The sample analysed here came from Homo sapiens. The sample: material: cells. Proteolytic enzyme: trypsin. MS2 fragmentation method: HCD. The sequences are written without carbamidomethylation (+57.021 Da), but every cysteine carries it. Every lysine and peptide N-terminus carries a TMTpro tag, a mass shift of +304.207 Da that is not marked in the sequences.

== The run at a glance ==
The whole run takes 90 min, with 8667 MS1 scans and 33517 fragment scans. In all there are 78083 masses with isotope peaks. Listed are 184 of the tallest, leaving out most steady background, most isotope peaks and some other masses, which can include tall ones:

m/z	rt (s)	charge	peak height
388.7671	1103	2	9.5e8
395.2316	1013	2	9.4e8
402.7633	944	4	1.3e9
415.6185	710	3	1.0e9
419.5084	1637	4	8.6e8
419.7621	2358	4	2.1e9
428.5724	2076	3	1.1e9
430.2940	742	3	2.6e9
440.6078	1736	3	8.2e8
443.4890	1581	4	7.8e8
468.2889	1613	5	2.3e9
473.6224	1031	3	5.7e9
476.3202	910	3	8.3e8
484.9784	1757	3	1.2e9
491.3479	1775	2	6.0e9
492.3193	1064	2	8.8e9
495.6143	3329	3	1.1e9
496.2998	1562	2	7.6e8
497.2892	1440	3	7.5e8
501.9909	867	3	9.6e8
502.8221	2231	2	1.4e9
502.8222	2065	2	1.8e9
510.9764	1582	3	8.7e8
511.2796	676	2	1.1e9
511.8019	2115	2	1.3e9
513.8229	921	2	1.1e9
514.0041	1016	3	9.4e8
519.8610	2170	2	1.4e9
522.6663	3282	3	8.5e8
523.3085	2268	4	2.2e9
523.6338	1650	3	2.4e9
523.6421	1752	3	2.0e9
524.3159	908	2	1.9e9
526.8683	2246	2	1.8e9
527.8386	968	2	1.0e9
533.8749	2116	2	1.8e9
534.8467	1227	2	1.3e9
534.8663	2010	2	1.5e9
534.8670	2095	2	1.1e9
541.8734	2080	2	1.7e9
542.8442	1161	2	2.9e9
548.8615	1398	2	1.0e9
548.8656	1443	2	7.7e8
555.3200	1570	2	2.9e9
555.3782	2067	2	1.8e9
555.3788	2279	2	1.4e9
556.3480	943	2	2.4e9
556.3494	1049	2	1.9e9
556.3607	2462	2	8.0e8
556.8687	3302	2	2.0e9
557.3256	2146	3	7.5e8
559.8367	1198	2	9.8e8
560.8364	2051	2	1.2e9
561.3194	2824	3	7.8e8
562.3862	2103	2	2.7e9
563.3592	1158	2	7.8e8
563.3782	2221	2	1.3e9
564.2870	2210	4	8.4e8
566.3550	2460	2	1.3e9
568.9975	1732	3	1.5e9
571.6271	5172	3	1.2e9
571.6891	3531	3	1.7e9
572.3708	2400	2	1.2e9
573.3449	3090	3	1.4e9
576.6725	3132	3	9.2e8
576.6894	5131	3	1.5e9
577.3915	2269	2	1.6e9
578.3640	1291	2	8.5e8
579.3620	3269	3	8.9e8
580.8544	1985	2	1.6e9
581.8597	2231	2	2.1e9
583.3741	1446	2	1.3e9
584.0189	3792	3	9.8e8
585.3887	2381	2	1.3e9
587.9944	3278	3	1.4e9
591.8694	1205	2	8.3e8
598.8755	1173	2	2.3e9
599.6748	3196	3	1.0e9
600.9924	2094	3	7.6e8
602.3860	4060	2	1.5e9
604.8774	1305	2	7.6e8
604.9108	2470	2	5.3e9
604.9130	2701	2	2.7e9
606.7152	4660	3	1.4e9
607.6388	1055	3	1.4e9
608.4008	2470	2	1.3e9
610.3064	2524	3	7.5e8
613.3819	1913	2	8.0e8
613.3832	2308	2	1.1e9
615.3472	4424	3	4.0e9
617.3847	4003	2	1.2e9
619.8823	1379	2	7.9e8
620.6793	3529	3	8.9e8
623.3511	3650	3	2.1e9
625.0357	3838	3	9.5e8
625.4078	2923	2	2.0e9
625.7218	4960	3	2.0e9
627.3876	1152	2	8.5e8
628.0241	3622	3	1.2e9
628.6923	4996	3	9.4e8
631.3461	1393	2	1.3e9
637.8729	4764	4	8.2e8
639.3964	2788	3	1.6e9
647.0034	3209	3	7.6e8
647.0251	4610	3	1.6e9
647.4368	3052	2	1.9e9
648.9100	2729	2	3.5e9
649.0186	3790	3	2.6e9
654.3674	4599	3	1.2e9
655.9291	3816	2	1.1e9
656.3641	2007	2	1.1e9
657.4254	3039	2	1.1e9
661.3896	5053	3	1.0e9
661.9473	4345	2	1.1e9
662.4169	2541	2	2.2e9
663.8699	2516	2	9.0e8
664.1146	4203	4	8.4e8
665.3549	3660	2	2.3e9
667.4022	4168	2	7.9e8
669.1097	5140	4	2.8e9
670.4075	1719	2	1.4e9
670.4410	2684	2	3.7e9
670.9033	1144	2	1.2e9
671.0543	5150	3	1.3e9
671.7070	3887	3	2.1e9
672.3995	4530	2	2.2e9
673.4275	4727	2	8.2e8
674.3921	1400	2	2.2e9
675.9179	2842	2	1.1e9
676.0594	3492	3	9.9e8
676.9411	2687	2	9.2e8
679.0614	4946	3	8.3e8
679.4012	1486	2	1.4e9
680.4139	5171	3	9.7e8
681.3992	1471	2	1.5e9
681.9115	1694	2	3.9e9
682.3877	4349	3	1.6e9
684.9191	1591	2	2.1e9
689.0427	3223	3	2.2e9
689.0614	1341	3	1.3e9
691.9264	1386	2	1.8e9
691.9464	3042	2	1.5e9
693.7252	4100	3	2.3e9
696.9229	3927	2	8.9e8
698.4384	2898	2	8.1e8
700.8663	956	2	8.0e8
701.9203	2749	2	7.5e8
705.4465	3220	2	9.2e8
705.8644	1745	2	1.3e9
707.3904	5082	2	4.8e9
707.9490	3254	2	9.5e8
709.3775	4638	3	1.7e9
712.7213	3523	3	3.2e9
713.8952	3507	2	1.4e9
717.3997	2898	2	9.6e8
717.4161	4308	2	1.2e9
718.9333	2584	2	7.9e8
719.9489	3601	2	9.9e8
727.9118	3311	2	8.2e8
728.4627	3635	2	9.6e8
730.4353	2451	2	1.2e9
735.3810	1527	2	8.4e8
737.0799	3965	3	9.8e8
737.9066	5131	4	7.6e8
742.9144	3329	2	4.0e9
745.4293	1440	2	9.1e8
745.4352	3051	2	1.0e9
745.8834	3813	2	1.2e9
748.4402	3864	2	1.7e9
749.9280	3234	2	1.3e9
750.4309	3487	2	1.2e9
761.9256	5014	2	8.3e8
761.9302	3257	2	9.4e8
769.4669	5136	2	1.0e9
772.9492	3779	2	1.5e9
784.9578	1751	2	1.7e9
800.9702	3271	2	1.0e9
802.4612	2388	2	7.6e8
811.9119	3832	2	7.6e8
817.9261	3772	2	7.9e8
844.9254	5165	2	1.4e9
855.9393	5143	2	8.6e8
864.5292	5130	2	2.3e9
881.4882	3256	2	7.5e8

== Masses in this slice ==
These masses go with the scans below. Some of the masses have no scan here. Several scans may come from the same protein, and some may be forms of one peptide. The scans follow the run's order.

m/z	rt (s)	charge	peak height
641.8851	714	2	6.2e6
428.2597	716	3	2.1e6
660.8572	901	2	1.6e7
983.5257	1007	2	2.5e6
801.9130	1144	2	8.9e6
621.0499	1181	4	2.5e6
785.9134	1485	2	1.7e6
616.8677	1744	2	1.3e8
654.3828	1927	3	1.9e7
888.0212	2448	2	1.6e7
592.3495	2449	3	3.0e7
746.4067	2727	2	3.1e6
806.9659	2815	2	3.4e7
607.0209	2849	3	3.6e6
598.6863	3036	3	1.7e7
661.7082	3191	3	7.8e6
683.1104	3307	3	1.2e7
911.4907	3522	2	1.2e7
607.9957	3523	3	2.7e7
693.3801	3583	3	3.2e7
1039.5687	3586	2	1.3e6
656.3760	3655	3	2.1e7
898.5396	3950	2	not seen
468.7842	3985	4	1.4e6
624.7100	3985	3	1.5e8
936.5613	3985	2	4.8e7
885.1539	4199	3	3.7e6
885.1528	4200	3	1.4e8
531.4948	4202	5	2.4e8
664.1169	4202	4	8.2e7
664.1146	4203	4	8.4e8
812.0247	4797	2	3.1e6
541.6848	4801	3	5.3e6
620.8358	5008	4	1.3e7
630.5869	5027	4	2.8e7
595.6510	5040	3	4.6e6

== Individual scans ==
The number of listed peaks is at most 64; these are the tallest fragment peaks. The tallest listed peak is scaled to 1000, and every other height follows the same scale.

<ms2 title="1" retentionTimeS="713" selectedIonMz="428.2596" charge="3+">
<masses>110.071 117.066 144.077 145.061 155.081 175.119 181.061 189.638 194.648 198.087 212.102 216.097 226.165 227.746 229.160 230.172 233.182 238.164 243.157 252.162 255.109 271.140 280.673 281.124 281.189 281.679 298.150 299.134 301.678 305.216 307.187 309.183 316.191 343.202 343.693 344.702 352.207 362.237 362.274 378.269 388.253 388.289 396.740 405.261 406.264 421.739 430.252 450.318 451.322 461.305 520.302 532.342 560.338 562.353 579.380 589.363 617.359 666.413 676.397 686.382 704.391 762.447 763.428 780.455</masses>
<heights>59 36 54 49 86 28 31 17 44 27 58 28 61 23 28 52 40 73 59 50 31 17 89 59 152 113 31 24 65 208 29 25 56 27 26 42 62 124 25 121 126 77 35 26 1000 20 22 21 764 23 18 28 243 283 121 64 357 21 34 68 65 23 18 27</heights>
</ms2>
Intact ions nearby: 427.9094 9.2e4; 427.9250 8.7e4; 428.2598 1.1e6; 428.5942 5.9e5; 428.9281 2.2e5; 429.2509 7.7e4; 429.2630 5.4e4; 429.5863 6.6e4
Best match: TPGGSQK (99%)
Assignments: 117.066 -> internal GS-CO, 145.061 -> internal GS, 155.081 -> internal PG, 198.087 -> internal SQ-H2O, 212.102 -> internal PGG, 216.097 -> internal SQ, 226.165 -> y1(2+), 281.679 -> y2-NH3(2+), 299.134 -> internal PGGS, 305.216 -> cleaved tag, 378.269 -> a1, 406.264 -> b1, 430.252 -> y6-H2O(2+), 451.322 -> y1, 532.342 -> a3, 560.338 -> b3, 562.353 -> y2-NH3, 579.380 -> y2, 589.363 -> a4, 617.359 -> b4, 666.413 -> y3, 676.397 -> a5, 686.382 -> b5-H2O, 704.391 -> b5, 762.447 -> y5-H2O, 763.428 -> y5-NH3, 780.455 -> y5

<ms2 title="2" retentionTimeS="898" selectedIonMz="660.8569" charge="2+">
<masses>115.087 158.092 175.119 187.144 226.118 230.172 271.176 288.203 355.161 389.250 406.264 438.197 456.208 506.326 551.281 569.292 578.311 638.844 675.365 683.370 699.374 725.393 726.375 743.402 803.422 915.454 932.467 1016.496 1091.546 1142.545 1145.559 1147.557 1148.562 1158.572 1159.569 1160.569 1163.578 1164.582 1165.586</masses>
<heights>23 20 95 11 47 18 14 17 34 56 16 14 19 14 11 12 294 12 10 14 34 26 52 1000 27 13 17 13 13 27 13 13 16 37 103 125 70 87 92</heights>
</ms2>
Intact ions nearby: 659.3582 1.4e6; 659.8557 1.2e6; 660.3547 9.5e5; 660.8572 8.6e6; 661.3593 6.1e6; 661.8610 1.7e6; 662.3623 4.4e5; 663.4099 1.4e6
Best match: TGDPQETLR (99%)
Assignments: 158.092 -> y1-NH3, 175.119 -> y1, 226.118 -> internal PQ, 271.176 -> y2-NH3, 288.203 -> y2, 355.161 -> internal PQE, 389.250 -> y3, 406.264 -> b1, 456.208 -> internal PQET, 569.292 -> internal PQETL, 578.311 -> b3, 675.365 -> b4, 725.393 -> y6-H2O, 726.375 -> y6-NH3, 743.402 -> y6, 803.422 -> b5, 915.454 -> y8, 932.467 -> b6, 1016.496 -> b7-NH3

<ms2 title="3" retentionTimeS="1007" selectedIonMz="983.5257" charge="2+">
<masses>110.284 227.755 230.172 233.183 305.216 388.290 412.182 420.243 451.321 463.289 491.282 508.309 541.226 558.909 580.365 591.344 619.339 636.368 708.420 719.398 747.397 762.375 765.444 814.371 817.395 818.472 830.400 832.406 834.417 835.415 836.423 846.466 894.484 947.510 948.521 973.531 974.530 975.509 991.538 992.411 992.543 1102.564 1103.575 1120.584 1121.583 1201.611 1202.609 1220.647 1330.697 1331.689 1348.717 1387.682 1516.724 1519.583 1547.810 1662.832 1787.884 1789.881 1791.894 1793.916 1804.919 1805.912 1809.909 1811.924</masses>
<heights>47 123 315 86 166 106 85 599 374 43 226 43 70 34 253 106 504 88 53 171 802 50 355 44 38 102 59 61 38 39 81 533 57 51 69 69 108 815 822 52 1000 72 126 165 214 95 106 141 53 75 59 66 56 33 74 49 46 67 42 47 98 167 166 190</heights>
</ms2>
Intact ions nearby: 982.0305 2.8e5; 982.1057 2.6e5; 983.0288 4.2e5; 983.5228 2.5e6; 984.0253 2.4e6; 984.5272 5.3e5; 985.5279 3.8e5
Best match: DAQQVEPEGQEK (99%)
Assignments: 305.216 -> cleaved tag, 412.182 -> internal PEGQ, 420.243 -> b1, 451.321 -> y1, 463.289 -> a2, 491.282 -> b2, 541.226 -> internal PEGQE, 580.365 -> y2, 591.344 -> a3, 619.339 -> b3, 708.420 -> y3, 719.398 -> a4, 747.397 -> b4, 765.444 -> y4, 818.472 -> a5, 846.466 -> b5, 894.484 -> y5, 947.510 -> a6, 973.531 -> y6-H2O, 975.509 -> b6, 991.538 -> y6, 992.543 -> y6 iso1, 1102.564 -> y7-H2O, 1120.584 -> y7, 1121.583 -> y7 iso1, 1201.611 -> b8, 1202.609 -> b8 iso1

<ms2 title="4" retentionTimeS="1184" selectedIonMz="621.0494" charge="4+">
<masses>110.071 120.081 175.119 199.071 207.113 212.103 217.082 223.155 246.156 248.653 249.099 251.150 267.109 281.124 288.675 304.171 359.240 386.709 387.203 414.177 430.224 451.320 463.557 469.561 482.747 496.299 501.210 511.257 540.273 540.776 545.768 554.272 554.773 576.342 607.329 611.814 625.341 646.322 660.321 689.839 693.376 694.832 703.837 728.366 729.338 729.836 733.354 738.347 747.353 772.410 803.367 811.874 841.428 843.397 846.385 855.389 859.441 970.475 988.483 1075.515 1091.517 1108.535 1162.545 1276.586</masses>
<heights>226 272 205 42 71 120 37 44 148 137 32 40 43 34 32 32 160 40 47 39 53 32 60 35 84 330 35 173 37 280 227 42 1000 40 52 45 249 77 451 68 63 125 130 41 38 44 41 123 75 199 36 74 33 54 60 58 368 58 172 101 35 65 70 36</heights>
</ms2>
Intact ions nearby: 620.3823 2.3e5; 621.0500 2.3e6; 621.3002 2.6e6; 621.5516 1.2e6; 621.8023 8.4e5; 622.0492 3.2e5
Best match: RDQMEGSPNSSESFEHIAR (99%)
Assignments: 110.071 -> Imm-H, 120.081 -> Imm-F, 175.119 -> y1, 199.071 -> internal SE-H2O, 212.103 -> internal PN, 217.082 -> internal SE, 223.155 -> internal HI-CO, 246.156 -> y2, 248.653 -> y4(2+), 249.099 -> internal EH-H2O, 251.150 -> internal HI, 267.109 -> internal EH, 288.675 -> b2(2+), 304.171 -> y5-H2O(2+), 359.240 -> y3, 386.709 -> y6(2+), 414.177 -> internal FEH, 430.224 -> y7(2+), 482.747 -> b5(2+), 496.299 -> y4, 501.210 -> internal SFEH, 511.257 -> b6(2+), 545.768 -> b7-H2O(2+), 554.773 -> b7(2+), 576.342 -> b2, 607.329 -> y5-H2O, 625.341 -> y5, 660.321 -> b9(2+), 694.832 -> b10-H2O(2+), 703.837 -> b10(2+), 738.347 -> b11-H2O(2+), 747.353 -> b11(2+), 772.410 -> y6, 803.367 -> b12-NH3(2+), 811.874 -> b12(2+), 841.428 -> y7-H2O, 846.385 -> b13-H2O(2+), 855.389 -> b13(2+), 859.441 -> y7, 970.475 -> y8-H2O, 988.483 -> y8, 1075.515 -> y9, 1091.517 -> b7-NH3, 1108.535 -> b7, 1162.545 -> y10, 1276.586 -> y11

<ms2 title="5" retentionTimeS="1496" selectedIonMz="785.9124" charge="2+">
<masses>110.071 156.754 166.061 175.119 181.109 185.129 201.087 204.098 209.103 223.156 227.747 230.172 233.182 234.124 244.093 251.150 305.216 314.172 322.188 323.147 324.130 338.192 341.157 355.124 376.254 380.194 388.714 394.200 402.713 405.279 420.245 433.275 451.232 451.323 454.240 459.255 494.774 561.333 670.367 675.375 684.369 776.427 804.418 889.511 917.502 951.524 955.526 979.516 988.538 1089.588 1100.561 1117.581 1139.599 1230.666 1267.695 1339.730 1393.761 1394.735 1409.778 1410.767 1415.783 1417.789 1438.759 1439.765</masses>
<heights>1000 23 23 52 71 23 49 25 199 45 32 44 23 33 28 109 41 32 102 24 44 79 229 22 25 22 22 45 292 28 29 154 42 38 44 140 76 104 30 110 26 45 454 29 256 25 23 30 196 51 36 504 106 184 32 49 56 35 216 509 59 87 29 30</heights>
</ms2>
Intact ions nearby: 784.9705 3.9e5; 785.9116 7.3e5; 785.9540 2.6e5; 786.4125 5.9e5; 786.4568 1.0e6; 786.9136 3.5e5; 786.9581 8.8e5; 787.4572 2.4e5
Best match: QQNELAELHAN (99%)
Assignments: 110.071 -> Imm-H, 181.109 -> internal HA-CO, 185.129 -> internal LA, 201.087 -> internal AE, 204.098 -> y2, 209.103 -> internal HA, 223.156 -> internal LH-CO, 244.093 -> internal NE, 251.150 -> internal LH, 305.216 -> cleaved tag, 314.172 -> internal ELA, 322.188 -> internal LHA, 323.147 -> y3-H2O, 324.130 -> y3-NH3, 341.157 -> y3, 380.194 -> internal ELH, 405.279 -> a1, 433.275 -> b1, 451.232 -> internal AELH, 454.240 -> y4, 561.333 -> b2, 675.375 -> b3, 684.369 -> b9(2+), 776.427 -> a4, 804.418 -> b4, 889.511 -> a5, 917.502 -> b5, 988.538 -> b6, 1089.588 -> a7, 1100.561 -> b7-NH3, 1117.581 -> b7, 1230.666 -> b8, 1410.767 -> a10, 1438.759 -> b10, 1439.765 -> b10 iso1

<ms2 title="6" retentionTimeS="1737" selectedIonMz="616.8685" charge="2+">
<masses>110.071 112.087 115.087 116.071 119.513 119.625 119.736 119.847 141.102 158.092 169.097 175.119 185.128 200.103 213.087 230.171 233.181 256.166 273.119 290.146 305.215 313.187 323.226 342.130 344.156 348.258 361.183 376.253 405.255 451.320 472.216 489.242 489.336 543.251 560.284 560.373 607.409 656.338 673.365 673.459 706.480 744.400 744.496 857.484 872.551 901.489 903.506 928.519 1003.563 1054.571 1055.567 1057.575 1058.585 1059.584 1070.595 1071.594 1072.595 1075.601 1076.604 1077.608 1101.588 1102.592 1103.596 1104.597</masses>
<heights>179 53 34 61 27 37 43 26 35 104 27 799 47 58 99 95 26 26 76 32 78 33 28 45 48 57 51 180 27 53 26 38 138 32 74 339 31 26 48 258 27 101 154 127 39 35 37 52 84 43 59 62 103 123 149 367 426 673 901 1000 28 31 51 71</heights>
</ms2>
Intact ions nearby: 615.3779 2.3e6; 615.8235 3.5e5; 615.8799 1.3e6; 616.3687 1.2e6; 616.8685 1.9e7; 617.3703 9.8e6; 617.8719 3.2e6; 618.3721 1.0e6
Best match: ALALAQADR (99%)
Assignments: 112.087 -> Imm-R-NH3, 158.092 -> y1-NH3, 175.119 -> y1, 256.166 -> internal ALA, 273.119 -> y2-NH3, 290.146 -> y2, 305.215 -> cleaved tag, 313.187 -> internal LAQ, 344.156 -> y3-NH3, 348.258 -> a1, 361.183 -> y3, 376.253 -> b1, 472.216 -> y4-NH3, 489.242 -> y4, 489.336 -> b2, 543.251 -> y5-NH3, 560.284 -> y5, 560.373 -> b3, 656.338 -> y6-NH3, 673.365 -> y6, 673.459 -> b4, 744.400 -> y7, 744.496 -> b5, 857.484 -> y8, 872.551 -> b6

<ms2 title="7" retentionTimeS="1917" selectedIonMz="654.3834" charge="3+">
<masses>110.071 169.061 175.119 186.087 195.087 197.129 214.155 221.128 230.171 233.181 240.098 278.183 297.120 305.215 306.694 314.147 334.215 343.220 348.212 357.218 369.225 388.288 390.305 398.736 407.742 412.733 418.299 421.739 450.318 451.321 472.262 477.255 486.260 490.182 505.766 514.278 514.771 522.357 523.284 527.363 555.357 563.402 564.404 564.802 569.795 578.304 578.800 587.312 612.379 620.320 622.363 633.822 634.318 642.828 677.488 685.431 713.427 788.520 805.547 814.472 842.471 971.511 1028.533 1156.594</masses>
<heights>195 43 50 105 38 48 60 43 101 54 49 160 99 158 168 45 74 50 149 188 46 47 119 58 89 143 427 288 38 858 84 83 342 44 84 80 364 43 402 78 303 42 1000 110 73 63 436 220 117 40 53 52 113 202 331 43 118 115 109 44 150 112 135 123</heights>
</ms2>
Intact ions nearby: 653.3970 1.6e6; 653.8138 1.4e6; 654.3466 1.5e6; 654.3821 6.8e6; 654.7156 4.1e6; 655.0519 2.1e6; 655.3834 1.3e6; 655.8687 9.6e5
Best match: IHGTEEGQQILK (99%)
Assignments: 110.071 -> Imm-H, 186.087 -> internal GQ, 195.087 -> internal HG, 278.183 -> b2(2+), 305.215 -> cleaved tag, 306.694 -> b3(2+), 314.147 -> internal GQQ, 348.212 -> b4-H2O(2+), 357.218 -> b4(2+), 390.305 -> a1, 412.733 -> b5-H2O(2+), 418.299 -> b1, 421.739 -> b5(2+), 451.321 -> y1, 477.255 -> b6-H2O(2+), 486.260 -> b6(2+), 505.766 -> b7-H2O(2+), 514.771 -> b7(2+), 527.363 -> a2, 555.357 -> b2, 564.404 -> y2, 569.795 -> b8-H2O(2+), 578.800 -> b8(2+), 612.379 -> b3, 633.822 -> b9-H2O(2+), 634.318 -> b9-NH3(2+), 642.828 -> b9(2+), 677.488 -> y3, 685.431 -> a4, 713.427 -> b4, 788.520 -> y4-NH3, 805.547 -> y4, 814.472 -> a5, 842.471 -> b5, 971.511 -> b6, 1028.533 -> b7, 1156.594 -> b8

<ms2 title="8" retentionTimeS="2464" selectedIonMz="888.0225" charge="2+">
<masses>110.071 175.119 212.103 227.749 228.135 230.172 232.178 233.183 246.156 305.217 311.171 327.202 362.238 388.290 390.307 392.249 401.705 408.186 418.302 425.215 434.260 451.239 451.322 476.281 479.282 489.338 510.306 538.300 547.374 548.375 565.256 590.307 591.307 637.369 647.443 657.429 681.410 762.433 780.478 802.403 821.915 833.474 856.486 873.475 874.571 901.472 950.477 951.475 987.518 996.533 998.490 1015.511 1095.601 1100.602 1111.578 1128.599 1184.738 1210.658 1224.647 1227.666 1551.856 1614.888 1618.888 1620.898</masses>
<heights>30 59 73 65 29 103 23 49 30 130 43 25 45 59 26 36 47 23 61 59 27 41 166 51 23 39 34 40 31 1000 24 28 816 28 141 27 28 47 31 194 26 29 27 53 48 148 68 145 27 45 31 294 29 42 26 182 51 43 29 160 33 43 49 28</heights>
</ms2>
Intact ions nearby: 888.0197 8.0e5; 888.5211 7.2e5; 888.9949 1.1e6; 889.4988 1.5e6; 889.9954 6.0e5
Best match: GNDPNVNIVPK (99%)
Assignments: 212.103 -> internal PN, 228.135 -> internal NI, 305.217 -> cleaved tag, 311.171 -> internal PNV, 327.202 -> internal VNI, 362.238 -> b1, 425.215 -> internal PNVN, 451.322 -> y1, 476.281 -> b2, 538.300 -> internal PNVNI, 548.375 -> y2, 591.307 -> b3, 637.369 -> internal PNVNIV, 647.443 -> y3, 802.403 -> b5, 873.475 -> a6, 874.571 -> y5, 901.472 -> b6, 987.518 -> a7, 998.490 -> b7-NH3, 1015.511 -> b7, 1100.602 -> a8, 1111.578 -> b8-NH3, 1128.599 -> b8, 1184.738 -> y8, 1227.666 -> b9

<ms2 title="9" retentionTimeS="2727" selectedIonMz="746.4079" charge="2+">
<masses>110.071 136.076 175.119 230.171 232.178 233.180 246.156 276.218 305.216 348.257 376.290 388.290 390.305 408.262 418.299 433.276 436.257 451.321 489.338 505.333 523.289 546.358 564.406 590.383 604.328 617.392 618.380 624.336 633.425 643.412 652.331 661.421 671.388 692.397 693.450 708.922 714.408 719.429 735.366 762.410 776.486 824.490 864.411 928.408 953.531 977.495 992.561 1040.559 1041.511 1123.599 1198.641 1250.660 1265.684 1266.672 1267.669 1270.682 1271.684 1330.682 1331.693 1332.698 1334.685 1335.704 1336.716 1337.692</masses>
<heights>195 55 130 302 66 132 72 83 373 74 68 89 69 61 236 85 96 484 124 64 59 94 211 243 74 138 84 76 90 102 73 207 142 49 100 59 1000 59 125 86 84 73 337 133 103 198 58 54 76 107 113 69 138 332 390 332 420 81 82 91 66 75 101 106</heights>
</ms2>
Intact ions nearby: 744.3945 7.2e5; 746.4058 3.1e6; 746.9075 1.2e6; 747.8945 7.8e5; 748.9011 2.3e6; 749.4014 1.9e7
Best match: MSEM(ox)ELK (65%) / M(ox)SEMELK (20%)
These differ only in where the modification sits.
Assignments (top candidate): 305.216 -> cleaved tag, 408.262 -> a1, 436.257 -> b1, 451.321 -> y1, 523.289 -> b2, 564.406 -> y2, 624.336 -> a3, 652.331 -> b3, 693.450 -> y3, 714.408 -> precursor-CH4SO(2+), 735.366 -> b4-CH4SO, 776.486 -> y4-CH4SO, 864.411 -> b5-CH4SO, 928.408 -> b5, 977.495 -> b6-CH4SO, 992.561 -> y6-CH4SO

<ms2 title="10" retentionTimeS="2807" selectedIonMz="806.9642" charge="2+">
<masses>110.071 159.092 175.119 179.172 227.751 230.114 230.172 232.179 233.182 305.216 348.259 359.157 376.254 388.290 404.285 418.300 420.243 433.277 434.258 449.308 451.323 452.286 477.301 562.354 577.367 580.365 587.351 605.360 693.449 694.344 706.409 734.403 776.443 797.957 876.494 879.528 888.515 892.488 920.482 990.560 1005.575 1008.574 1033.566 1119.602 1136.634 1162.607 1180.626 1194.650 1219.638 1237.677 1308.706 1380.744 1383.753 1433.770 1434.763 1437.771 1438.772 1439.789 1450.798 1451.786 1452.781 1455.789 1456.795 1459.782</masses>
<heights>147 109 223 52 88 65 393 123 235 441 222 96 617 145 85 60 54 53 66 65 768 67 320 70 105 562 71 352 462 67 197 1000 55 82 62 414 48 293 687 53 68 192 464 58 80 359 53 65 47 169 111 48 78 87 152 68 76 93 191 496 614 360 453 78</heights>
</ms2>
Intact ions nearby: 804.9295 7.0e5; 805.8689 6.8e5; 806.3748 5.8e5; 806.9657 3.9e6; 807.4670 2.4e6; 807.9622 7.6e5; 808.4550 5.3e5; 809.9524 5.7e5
Best match: ATQEWLEK (99%)
Assignments: 159.092 -> Imm-W, 230.114 -> internal TQ, 305.216 -> cleaved tag, 348.259 -> a1, 359.157 -> internal TQE, 376.254 -> b1, 449.308 -> a2, 451.323 -> y1, 477.301 -> b2, 562.354 -> y2-H2O, 577.367 -> a3, 580.365 -> y2, 587.351 -> b3-H2O, 605.360 -> b3, 693.449 -> y3, 706.409 -> a4, 734.403 -> b4, 797.957 -> precursor-H2O(2+), 879.528 -> y4, 892.488 -> a5, 920.482 -> b5, 990.560 -> y5-H2O, 1005.575 -> a6, 1008.574 -> y5, 1033.566 -> b6, 1119.602 -> y6-NH3, 1136.634 -> y6, 1162.607 -> b7, 1237.677 -> y7

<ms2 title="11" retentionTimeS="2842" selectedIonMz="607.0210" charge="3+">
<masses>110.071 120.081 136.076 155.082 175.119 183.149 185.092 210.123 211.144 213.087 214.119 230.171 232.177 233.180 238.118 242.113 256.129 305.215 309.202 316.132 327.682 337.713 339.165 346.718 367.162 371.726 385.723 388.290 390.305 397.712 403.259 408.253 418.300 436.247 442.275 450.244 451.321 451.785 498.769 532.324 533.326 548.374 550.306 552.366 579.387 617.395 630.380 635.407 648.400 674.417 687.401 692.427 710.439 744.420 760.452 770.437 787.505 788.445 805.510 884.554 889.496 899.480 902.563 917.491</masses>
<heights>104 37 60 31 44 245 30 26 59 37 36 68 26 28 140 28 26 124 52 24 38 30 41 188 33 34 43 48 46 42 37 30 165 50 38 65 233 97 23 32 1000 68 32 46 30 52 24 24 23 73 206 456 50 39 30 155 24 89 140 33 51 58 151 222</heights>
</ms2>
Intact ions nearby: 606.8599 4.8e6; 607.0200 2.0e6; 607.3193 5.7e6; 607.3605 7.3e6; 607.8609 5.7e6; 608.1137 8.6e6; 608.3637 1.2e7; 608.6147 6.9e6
Best match: LDPGTEPLGT(-h2o)TK (85%)
Assignments: 155.082 -> internal PG, 183.149 -> internal PL-CO, 185.092 -> internal T(-h2o)T, 211.144 -> internal PL, 213.087 -> internal DP, 238.118 -> internal PGT-H2O, 242.113 -> internal GT(-h2o)T, 256.129 -> internal PGT, 305.215 -> cleaved tag, 309.202 -> y3-H2O(2+), 337.713 -> y4-H2O(2+), 346.718 -> y4(2+), 390.305 -> a1, 403.259 -> y5(2+), 418.300 -> b1, 451.321 -> y1, 451.785 -> y6(2+), 533.326 -> b2, 552.366 -> y2, 617.395 -> y3-H2O, 630.380 -> b3, 635.407 -> y3, 674.417 -> y4-H2O, 687.401 -> b4, 692.427 -> y4, 760.452 -> a5, 770.437 -> b5-H2O, 787.505 -> y5-H2O, 788.445 -> b5, 805.510 -> y5, 884.554 -> y6-H2O, 889.496 -> a6, 899.480 -> b6-H2O, 902.563 -> y6, 917.491 -> b6

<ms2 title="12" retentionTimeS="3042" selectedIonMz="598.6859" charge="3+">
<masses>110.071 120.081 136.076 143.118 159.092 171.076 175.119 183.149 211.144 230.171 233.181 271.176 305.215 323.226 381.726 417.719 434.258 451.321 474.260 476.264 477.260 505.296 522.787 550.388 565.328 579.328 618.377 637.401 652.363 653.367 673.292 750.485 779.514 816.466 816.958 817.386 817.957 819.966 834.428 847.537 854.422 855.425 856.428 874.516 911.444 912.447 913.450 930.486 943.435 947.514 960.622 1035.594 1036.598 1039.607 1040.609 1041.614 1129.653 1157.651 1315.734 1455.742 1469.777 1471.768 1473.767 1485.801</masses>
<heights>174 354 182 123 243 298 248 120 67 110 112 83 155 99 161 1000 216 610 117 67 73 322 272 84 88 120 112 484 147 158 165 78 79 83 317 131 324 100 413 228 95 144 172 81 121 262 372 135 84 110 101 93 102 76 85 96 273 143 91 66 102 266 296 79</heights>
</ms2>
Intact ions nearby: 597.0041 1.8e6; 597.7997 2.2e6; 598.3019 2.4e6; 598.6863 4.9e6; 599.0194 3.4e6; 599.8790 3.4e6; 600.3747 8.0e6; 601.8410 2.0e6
Best match: EREDLPIWK (99%)
Assignments: 159.092 -> Imm-W, 305.215 -> cleaved tag, 417.719 -> b4(2+), 434.258 -> b1, 451.321 -> y1, 474.260 -> b5(2+), 522.787 -> b6(2+), 579.328 -> b7(2+), 637.401 -> y2, 750.485 -> y3, 834.428 -> b4, 847.537 -> y4, 930.486 -> b5-NH3, 947.514 -> b5, 960.622 -> y5, 1129.653 -> a7, 1157.651 -> b7

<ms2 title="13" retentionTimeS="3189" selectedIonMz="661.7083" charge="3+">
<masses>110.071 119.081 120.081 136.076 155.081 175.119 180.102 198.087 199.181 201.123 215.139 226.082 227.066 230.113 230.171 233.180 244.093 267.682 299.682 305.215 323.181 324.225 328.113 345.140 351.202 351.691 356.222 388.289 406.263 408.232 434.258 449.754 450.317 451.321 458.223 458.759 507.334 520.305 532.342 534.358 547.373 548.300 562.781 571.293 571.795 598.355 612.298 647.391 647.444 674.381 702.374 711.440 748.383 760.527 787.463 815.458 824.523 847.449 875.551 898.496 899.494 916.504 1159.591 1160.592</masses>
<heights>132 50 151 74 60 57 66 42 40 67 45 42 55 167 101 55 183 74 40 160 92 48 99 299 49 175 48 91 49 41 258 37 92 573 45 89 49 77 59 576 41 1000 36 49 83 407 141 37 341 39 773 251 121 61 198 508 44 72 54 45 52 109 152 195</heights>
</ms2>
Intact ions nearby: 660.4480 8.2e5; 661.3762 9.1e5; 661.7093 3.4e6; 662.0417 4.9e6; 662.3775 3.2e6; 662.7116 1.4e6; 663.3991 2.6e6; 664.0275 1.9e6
Best match: ENPGLTQDIIM(ox)K (99%)
Assignments: 155.081 -> internal PG, 215.139 -> internal LT, 230.113 -> internal TQ, 244.093 -> internal QD, 267.682 -> y2-CH4SO(2+), 299.682 -> y2(2+), 305.215 -> cleaved tag, 324.225 -> y3-CH4SO(2+), 345.140 -> internal TQD, 356.222 -> y3(2+), 406.263 -> a1, 434.258 -> b1, 451.321 -> y1, 458.223 -> internal LTQD, 520.305 -> a2, 534.358 -> y2-CH4SO, 548.300 -> b2, 598.355 -> y2, 612.298 -> internal PGLTQD, 647.444 -> y3-CH4SO, 674.381 -> a4, 702.374 -> b4, 711.440 -> y3, 760.527 -> y4-CH4SO, 787.463 -> a5, 815.458 -> b5, 824.523 -> y4, 875.551 -> y5-CH4SO, 898.496 -> b6-H2O, 916.504 -> b6, 1159.591 -> b8, 1160.592 -> b8 iso1

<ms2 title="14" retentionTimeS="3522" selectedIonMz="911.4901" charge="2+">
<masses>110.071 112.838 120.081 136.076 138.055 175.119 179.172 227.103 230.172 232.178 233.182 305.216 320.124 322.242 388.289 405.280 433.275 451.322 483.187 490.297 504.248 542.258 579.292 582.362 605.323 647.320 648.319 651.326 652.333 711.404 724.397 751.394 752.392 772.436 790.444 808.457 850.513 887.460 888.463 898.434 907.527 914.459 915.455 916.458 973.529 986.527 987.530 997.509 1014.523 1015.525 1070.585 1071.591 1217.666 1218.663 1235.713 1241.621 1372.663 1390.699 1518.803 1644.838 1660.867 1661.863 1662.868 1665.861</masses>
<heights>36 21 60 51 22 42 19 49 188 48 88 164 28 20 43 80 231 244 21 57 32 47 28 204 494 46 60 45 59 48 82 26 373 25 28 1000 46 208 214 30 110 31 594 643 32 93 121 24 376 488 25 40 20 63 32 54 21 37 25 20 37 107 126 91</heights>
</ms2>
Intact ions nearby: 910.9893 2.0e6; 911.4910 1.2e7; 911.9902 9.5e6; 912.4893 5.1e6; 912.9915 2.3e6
Best match: QGDFYVPEMK (99%)
Assignments: 120.081 -> Imm-F, 136.076 -> Imm-Y, 227.103 -> internal PE, 305.216 -> cleaved tag, 320.124 -> internal GDF, 405.280 -> a1, 433.275 -> b1, 451.322 -> y1, 483.187 -> internal GDFY, 490.297 -> b2, 582.362 -> y2, 605.323 -> b3, 711.404 -> y3, 724.397 -> a4, 752.392 -> b4, 790.444 -> y4-H2O, 808.457 -> y4, 887.460 -> a5, 888.463 -> a5 iso1, 898.434 -> b5-NH3, 907.527 -> y5, 915.455 -> b5, 916.458 -> b5 iso1, 986.527 -> a6, 1014.523 -> b6, 1070.585 -> y6, 1217.666 -> y7

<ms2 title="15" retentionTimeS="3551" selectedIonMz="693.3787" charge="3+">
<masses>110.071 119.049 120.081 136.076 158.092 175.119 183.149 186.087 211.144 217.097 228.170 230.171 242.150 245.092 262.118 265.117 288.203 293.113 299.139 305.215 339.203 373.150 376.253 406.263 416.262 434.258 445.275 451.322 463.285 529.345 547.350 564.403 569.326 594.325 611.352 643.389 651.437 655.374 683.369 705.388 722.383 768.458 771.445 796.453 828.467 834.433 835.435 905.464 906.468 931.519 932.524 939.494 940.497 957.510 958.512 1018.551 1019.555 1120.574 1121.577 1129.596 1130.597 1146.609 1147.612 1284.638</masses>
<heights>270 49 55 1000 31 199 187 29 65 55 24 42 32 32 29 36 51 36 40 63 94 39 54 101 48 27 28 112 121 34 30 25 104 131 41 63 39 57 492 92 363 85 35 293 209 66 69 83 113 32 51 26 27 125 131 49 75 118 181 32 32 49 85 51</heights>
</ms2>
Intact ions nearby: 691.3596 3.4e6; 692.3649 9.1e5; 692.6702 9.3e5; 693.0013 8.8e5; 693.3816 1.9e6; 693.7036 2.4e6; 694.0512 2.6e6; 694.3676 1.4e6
Best match: ASMQPIQIAEGTGITTR (99%)
Assignments: 158.092 -> y1-NH3, 175.119 -> y1, 305.215 -> cleaved tag, 339.203 -> internal QPI, 376.253 -> b1, 445.275 -> b2-H2O, 463.285 -> b2, 594.325 -> b3, 705.388 -> y7, 722.383 -> b4, 834.433 -> y8, 835.435 -> y8 iso1, 905.464 -> y9, 932.524 -> b6, 1018.551 -> y10, 1129.596 -> y11-NH3, 1130.597 -> y11-NH3 iso1, 1146.609 -> y11

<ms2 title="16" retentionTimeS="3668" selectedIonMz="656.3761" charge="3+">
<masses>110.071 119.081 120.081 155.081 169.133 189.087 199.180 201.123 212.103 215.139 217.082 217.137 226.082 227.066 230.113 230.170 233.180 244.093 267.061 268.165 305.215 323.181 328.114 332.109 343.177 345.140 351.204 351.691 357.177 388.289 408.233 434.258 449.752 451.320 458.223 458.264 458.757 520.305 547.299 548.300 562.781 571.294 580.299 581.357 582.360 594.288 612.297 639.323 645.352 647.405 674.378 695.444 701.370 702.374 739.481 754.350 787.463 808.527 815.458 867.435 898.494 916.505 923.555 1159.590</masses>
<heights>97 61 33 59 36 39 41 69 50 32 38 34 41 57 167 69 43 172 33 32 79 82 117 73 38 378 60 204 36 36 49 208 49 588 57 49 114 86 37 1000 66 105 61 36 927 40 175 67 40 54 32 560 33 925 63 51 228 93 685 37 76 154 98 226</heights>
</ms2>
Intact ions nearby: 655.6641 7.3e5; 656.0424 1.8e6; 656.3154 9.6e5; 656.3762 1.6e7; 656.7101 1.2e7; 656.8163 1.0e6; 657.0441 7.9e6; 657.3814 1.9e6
Against scan 13, this peptide measures about 16.00 Da lighter. Shared peaks include scan 13's b1, b2, b4, b5, b6, b8 and y1. Moved by the same mass: scan 13's y2 to 582.360, y3 to 695.444, y4 to 808.527.
Best match: ENPGLTQDIIMK (99%)
Assignments: 155.081 -> internal PG, 212.103 -> internal NP, 215.139 -> internal LT, 230.113 -> internal TQ, 244.093 -> internal QD, 268.165 -> internal PGL, 305.215 -> cleaved tag, 345.140 -> internal TQD, 357.177 -> internal QDI, 434.258 -> b1, 451.320 -> y1, 458.223 -> internal LTQD, 520.305 -> a2, 548.300 -> b2, 582.360 -> y2, 612.297 -> internal PGLTQD, 645.352 -> b3, 674.378 -> a4, 695.444 -> y3, 702.374 -> b4, 787.463 -> a5, 808.527 -> y4, 815.458 -> b5, 898.494 -> b6-H2O, 916.505 -> b6, 923.555 -> y5, 1159.590 -> b8

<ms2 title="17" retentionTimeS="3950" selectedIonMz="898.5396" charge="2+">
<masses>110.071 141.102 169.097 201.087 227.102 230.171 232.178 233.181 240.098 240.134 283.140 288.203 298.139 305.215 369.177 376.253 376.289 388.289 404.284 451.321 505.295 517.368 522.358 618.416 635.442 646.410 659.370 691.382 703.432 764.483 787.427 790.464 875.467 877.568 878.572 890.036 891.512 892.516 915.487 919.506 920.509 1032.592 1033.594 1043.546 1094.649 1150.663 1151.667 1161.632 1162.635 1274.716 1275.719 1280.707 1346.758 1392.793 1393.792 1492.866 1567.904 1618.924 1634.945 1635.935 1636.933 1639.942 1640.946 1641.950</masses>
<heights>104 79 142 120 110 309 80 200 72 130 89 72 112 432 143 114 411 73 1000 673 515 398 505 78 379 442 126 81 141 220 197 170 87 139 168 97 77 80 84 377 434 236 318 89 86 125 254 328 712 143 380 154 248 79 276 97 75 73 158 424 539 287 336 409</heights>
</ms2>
Best match: VLEGSELELAK (99%)
Assignments: 305.215 -> cleaved tag, 376.289 -> a1, 404.284 -> b1, 451.321 -> y1, 517.368 -> b2, 522.358 -> y2, 618.416 -> a3, 635.442 -> y3, 646.410 -> b3, 703.432 -> b4, 764.483 -> y4, 790.464 -> b5, 877.568 -> y5, 891.512 -> a6, 892.516 -> a6 iso1, 919.506 -> b6, 920.509 -> b6 iso1, 1032.592 -> b7, 1150.663 -> y8, 1161.632 -> b8, 1274.716 -> b9, 1392.793 -> y10

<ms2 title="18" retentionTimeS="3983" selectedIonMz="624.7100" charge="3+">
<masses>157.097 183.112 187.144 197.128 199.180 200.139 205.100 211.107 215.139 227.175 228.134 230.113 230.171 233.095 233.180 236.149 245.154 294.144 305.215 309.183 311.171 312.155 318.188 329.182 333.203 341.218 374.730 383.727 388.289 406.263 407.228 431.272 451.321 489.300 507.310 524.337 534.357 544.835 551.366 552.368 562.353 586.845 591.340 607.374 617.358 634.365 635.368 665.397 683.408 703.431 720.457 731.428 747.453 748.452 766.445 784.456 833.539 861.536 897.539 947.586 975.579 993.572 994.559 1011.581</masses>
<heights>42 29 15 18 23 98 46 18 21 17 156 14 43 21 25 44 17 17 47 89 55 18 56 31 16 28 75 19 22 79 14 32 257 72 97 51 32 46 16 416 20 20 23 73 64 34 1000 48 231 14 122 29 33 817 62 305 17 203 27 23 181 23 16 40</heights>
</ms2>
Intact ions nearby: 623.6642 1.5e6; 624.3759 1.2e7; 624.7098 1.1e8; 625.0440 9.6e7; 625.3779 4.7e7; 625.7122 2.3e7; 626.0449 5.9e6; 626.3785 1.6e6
Best match: TTQIINITMTK (99%)
Assignments: 187.144 -> internal IT-CO, 197.128 -> internal IT-H2O, 199.180 -> internal II-CO, 200.139 -> internal IN-CO, 205.100 -> internal TM-CO, 215.139 -> internal IT, 227.175 -> internal II, 228.134 -> internal IN, 230.113 -> internal TQ, 233.095 -> internal TM, 305.215 -> cleaved tag, 311.171 -> internal NIT-H2O, 329.182 -> internal NIT, 333.203 -> y3-H2O(2+), 341.218 -> internal IIN, 383.727 -> y4-H2O(2+), 406.263 -> b1, 451.321 -> y1, 489.300 -> b2-H2O, 507.310 -> b2, 534.357 -> y2-H2O, 552.368 -> y2, 607.374 -> a3, 617.358 -> b3-H2O, 635.368 -> b3, 665.397 -> y3-H2O, 683.408 -> y3, 720.457 -> a4, 731.428 -> b4-NH3, 748.452 -> b4, 766.445 -> y4-H2O, 784.456 -> y4, 833.539 -> a5, 861.536 -> b5, 897.539 -> y5, 947.586 -> a6, 975.579 -> b6, 993.572 -> y6-H2O, 994.559 -> y6-NH3, 1011.581 -> y6

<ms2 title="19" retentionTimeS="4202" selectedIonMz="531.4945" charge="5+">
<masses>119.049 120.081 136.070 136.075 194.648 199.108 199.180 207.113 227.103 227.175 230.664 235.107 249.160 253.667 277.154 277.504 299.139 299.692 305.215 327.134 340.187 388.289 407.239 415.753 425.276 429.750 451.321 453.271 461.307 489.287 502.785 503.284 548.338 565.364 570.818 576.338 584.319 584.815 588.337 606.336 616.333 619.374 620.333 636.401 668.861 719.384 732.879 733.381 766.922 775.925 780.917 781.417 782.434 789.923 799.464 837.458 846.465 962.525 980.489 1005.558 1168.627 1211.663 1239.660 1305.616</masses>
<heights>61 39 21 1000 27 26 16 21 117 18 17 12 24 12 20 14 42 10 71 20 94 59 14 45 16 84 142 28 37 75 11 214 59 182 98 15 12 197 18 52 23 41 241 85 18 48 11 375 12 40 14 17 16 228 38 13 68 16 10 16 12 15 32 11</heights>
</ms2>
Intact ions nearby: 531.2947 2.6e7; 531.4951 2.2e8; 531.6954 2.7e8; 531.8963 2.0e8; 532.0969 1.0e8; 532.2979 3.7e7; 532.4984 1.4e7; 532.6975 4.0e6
Best match: RHPYFYAPELLYYANK (99%)
Assignments: 120.081 -> Imm-F, 136.075 -> Imm-Y, 199.108 -> internal PE-CO, 199.180 -> internal LL-CO, 207.113 -> internal YA-CO, 227.103 -> internal PE, 227.175 -> internal LL, 235.107 -> internal YA, 249.160 -> internal LY-CO, 277.154 -> internal LY, 299.139 -> internal YY-CO, 299.692 -> b2(2+), 305.215 -> cleaved tag, 327.134 -> internal YY, 340.187 -> internal PEL, 429.750 -> b4(2+), 451.321 -> y1, 453.271 -> internal PELL, 503.284 -> b5(2+), 548.338 -> y2-NH3, 565.364 -> y2, 584.815 -> b6(2+), 616.333 -> internal PELLY, 619.374 -> y3-NH3, 620.333 -> b7(2+), 636.401 -> y3, 668.861 -> b8(2+), 733.381 -> b9(2+), 780.917 -> b10-H2O(2+), 781.417 -> b10-NH3(2+), 782.434 -> y4-NH3, 789.923 -> b10(2+), 799.464 -> y4, 837.458 -> b11-H2O(2+), 846.465 -> b11(2+), 962.525 -> y5, 1005.558 -> b5, 1168.627 -> b6, 1211.663 -> a7, 1239.660 -> b7

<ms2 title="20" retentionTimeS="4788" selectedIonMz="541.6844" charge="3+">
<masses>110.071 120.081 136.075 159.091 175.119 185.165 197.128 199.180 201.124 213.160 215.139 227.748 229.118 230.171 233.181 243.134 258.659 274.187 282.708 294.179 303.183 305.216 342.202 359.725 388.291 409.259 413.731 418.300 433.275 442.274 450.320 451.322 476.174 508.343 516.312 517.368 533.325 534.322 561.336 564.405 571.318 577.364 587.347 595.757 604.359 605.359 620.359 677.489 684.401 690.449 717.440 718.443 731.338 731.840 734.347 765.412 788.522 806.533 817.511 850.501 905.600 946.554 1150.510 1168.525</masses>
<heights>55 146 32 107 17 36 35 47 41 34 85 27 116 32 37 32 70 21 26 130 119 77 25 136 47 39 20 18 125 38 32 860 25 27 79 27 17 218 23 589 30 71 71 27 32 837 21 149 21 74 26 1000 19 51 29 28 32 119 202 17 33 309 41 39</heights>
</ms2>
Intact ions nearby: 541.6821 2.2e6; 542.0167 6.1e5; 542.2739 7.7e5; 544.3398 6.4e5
Best match: QTALVELLK (99%)
Assignments: 185.165 -> internal LV-CO, 201.124 -> internal VE-CO, 213.160 -> internal LV, 215.139 -> internal EL-CO, 229.118 -> internal VE, 243.134 -> internal EL, 282.708 -> y2(2+), 305.216 -> cleaved tag, 342.202 -> internal LVE, 433.275 -> b1, 451.322 -> y1, 516.312 -> b2-H2O, 534.322 -> b2, 564.405 -> y2, 577.364 -> a3, 587.347 -> b3-H2O, 605.359 -> b3, 677.489 -> y3, 690.449 -> a4, 718.443 -> b4, 788.522 -> y4-H2O, 806.533 -> y4, 817.511 -> b5, 905.600 -> y5, 946.554 -> b6

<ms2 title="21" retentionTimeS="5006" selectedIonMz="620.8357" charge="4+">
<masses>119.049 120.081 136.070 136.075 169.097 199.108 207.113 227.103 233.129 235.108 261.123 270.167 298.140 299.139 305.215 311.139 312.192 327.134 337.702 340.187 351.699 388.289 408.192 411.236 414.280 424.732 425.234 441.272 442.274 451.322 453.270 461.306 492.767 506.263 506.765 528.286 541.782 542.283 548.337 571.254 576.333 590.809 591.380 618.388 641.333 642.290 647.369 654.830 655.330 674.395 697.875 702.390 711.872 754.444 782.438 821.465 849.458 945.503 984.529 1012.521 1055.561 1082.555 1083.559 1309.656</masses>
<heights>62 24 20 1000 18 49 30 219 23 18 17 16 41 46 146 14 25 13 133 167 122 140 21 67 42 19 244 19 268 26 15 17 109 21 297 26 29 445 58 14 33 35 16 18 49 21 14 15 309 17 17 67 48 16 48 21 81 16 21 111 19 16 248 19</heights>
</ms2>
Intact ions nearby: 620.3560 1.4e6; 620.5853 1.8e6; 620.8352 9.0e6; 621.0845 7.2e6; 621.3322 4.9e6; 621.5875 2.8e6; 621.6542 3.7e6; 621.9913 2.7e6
Best match: HPYFYAPELLYYAN(-nh3)K (75%)
Assignments: 120.081 -> Imm-F, 136.075 -> Imm-Y, 169.097 -> internal AP, 199.108 -> internal PE-CO, 207.113 -> internal YA-CO, 227.103 -> internal PE, 233.129 -> internal PY-CO, 235.108 -> internal YA, 261.123 -> internal PY, 270.167 -> b2(2+), 298.140 -> internal APE, 299.139 -> internal YY-CO, 305.215 -> cleaved tag, 311.139 -> internal YF, 327.134 -> internal YY, 340.187 -> internal PEL, 351.699 -> b3(2+), 408.192 -> internal PYF, 414.280 -> a1, 425.234 -> b4(2+), 442.274 -> b1, 451.322 -> y1, 453.270 -> internal PELL, 506.765 -> b5(2+), 542.283 -> b6(2+), 548.337 -> y2, 571.254 -> internal PYFY, 590.809 -> b7(2+), 642.290 -> internal PYFYA, 655.330 -> b8(2+), 674.395 -> a3, 702.390 -> b3, 711.872 -> b9(2+), 782.438 -> y4, 821.465 -> a4, 849.458 -> b4, 945.503 -> y5, 984.529 -> a5, 1012.521 -> b5, 1055.561 -> a6, 1083.559 -> b6, 1309.656 -> b8

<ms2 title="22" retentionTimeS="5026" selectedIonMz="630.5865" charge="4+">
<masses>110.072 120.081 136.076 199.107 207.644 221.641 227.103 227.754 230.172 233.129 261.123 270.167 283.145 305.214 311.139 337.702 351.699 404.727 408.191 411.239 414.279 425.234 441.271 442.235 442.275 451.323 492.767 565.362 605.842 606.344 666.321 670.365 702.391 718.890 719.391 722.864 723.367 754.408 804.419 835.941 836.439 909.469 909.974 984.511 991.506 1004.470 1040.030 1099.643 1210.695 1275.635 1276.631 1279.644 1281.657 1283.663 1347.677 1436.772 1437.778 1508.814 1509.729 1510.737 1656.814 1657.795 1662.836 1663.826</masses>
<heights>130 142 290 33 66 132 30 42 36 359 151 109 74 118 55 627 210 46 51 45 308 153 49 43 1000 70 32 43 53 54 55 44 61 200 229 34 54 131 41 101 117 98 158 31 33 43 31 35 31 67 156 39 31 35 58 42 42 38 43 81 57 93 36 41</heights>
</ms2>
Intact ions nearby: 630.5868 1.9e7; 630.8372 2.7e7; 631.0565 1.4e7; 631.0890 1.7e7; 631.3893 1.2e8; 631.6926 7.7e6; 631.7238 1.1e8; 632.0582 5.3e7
Best match: not identified

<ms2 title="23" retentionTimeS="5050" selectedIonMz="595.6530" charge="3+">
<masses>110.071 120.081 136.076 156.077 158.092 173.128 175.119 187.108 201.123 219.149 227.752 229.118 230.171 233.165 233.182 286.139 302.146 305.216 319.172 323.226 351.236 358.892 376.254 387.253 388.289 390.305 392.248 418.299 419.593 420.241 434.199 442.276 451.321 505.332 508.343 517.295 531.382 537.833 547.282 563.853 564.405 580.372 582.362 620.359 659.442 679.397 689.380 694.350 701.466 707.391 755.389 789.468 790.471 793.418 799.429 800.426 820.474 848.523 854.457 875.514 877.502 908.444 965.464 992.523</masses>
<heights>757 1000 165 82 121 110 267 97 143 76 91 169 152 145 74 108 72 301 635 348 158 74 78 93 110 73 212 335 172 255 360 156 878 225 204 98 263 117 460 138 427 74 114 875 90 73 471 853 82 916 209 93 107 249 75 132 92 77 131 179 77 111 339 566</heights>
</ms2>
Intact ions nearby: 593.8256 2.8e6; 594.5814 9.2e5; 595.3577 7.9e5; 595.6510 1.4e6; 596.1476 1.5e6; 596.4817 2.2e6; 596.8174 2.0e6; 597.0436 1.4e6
Best match: SLDSLGDVFLDSGR (99%)
Assignments: 120.081 -> Imm-F, 158.092 -> y1-NH3, 173.128 -> internal SL-CO, 175.119 -> y1, 201.123 -> internal SL, 229.118 -> internal LD, 286.139 -> internal LGD, 302.146 -> y3-NH3, 305.216 -> cleaved tag, 319.172 -> y3, 392.248 -> b1, 434.199 -> y4, 505.332 -> b2, 547.282 -> y5, 620.359 -> b3, 679.397 -> a4, 689.380 -> b4-H2O, 694.350 -> y6, 707.391 -> b4, 793.418 -> y7, 820.474 -> b5, 877.502 -> b6, 908.444 -> y8, 965.464 -> y9, 992.523 -> b7

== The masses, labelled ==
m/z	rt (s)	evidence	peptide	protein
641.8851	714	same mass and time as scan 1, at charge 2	TPGGSQK	U2SURP
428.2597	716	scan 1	TPGGSQK	U2SURP
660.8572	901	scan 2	TGDPQETLR	NUMA1
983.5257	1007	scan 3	DAQQVEPEGQEK	PRRC2C
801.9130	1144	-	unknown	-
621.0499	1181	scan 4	RDQMEGSPNSSESFEHIAR	PRRC2C
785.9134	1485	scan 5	QQNELAELHAN	NUMA1
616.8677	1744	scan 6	ALALAQADR	CIP2A
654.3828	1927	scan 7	IHGTEEGQQILK	NUMA1
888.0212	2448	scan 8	GNDPNVNIVPK	PRRC2C
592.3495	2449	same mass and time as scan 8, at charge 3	GNDPNVNIVPK	PRRC2C
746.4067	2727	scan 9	MSEM(ox)ELK (site uncertain)	PRRC2C
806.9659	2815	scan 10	ATQEWLEK	NUMA1
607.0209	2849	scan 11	LDPGTEPLGT(-h2o)TK	TEX264
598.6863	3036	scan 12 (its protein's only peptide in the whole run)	EREDLPIWK	DHX32 (rests on one peptide)
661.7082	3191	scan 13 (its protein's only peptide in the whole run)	ENPGLTQDIIM(ox)K	PDCD10 (rests on one peptide)
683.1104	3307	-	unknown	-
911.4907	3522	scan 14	QGDFYVPEMK	TEX264
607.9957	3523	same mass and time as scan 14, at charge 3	QGDFYVPEMK	TEX264
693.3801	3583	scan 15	ASMQPIQIAEGTGITTR	NUMA1
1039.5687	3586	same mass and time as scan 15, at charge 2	ASMQPIQIAEGTGITTR	NUMA1
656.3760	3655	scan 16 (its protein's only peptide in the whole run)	ENPGLTQDIIMK	PDCD10 (rests on one peptide)
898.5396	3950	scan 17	VLEGSELELAK	NUMA1
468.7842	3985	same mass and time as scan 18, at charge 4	TTQIINITMTK	NUMA1
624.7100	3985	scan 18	TTQIINITMTK	NUMA1
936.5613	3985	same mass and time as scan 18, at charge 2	TTQIINITMTK	NUMA1
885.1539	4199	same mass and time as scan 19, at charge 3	RHPYFYAPELLYYANK	ALB of Bos taurus, a contaminant
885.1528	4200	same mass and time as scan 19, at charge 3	RHPYFYAPELLYYANK	ALB of Bos taurus, a contaminant
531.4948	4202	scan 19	RHPYFYAPELLYYANK	ALB of Bos taurus, a contaminant
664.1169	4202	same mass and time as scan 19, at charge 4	RHPYFYAPELLYYANK	ALB of Bos taurus, a contaminant
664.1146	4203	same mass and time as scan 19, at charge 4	RHPYFYAPELLYYANK	ALB of Bos taurus, a contaminant
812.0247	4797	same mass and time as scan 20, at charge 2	QTALVELLK	ALB of Bos taurus, a contaminant
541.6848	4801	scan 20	QTALVELLK	ALB of Bos taurus, a contaminant
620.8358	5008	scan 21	HPYFYAPELLYYAN(-nh3)K (uncertain)	ALB of Bos taurus, a contaminant, if the peptide is right
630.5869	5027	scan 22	unknown	-
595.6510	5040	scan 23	SLDSLGDVFLDSGR	NUMA1

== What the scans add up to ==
- Scans 2, 5, 7, 10, 15, 17, 18 and 23: 8 peptides of Nuclear mitotic apparatus protein 1 (NUMA1, Q14980). These scans cover residues 43-54, 87-97, 351-358, 870-880, 1789-1802, 1811-1821, 1958-1966 and 1968-1984 of its 2115 residues.
- Scans 3, 4, 8 and 9: 4 peptides of Protein PRRC2C (PRRC2C, Q9Y520). These scans cover residues 69-79, 773-791, 2130-2141 and 2655-2661 of its 2896 residues.
- Scans 11 and 14: 2 peptides of Testis-expressed protein 264 (TEX264, Q9Y6I9). These scans cover residues 187-196 and 289-300 of its 313 residues.
- Scans 19 and 20: 2 peptides of Albumin (ALB, P02769, Bos taurus), a common contaminant. These scans cover residues 168-183 and 549-557 of its 607 residues. Scan 21 may belong here too.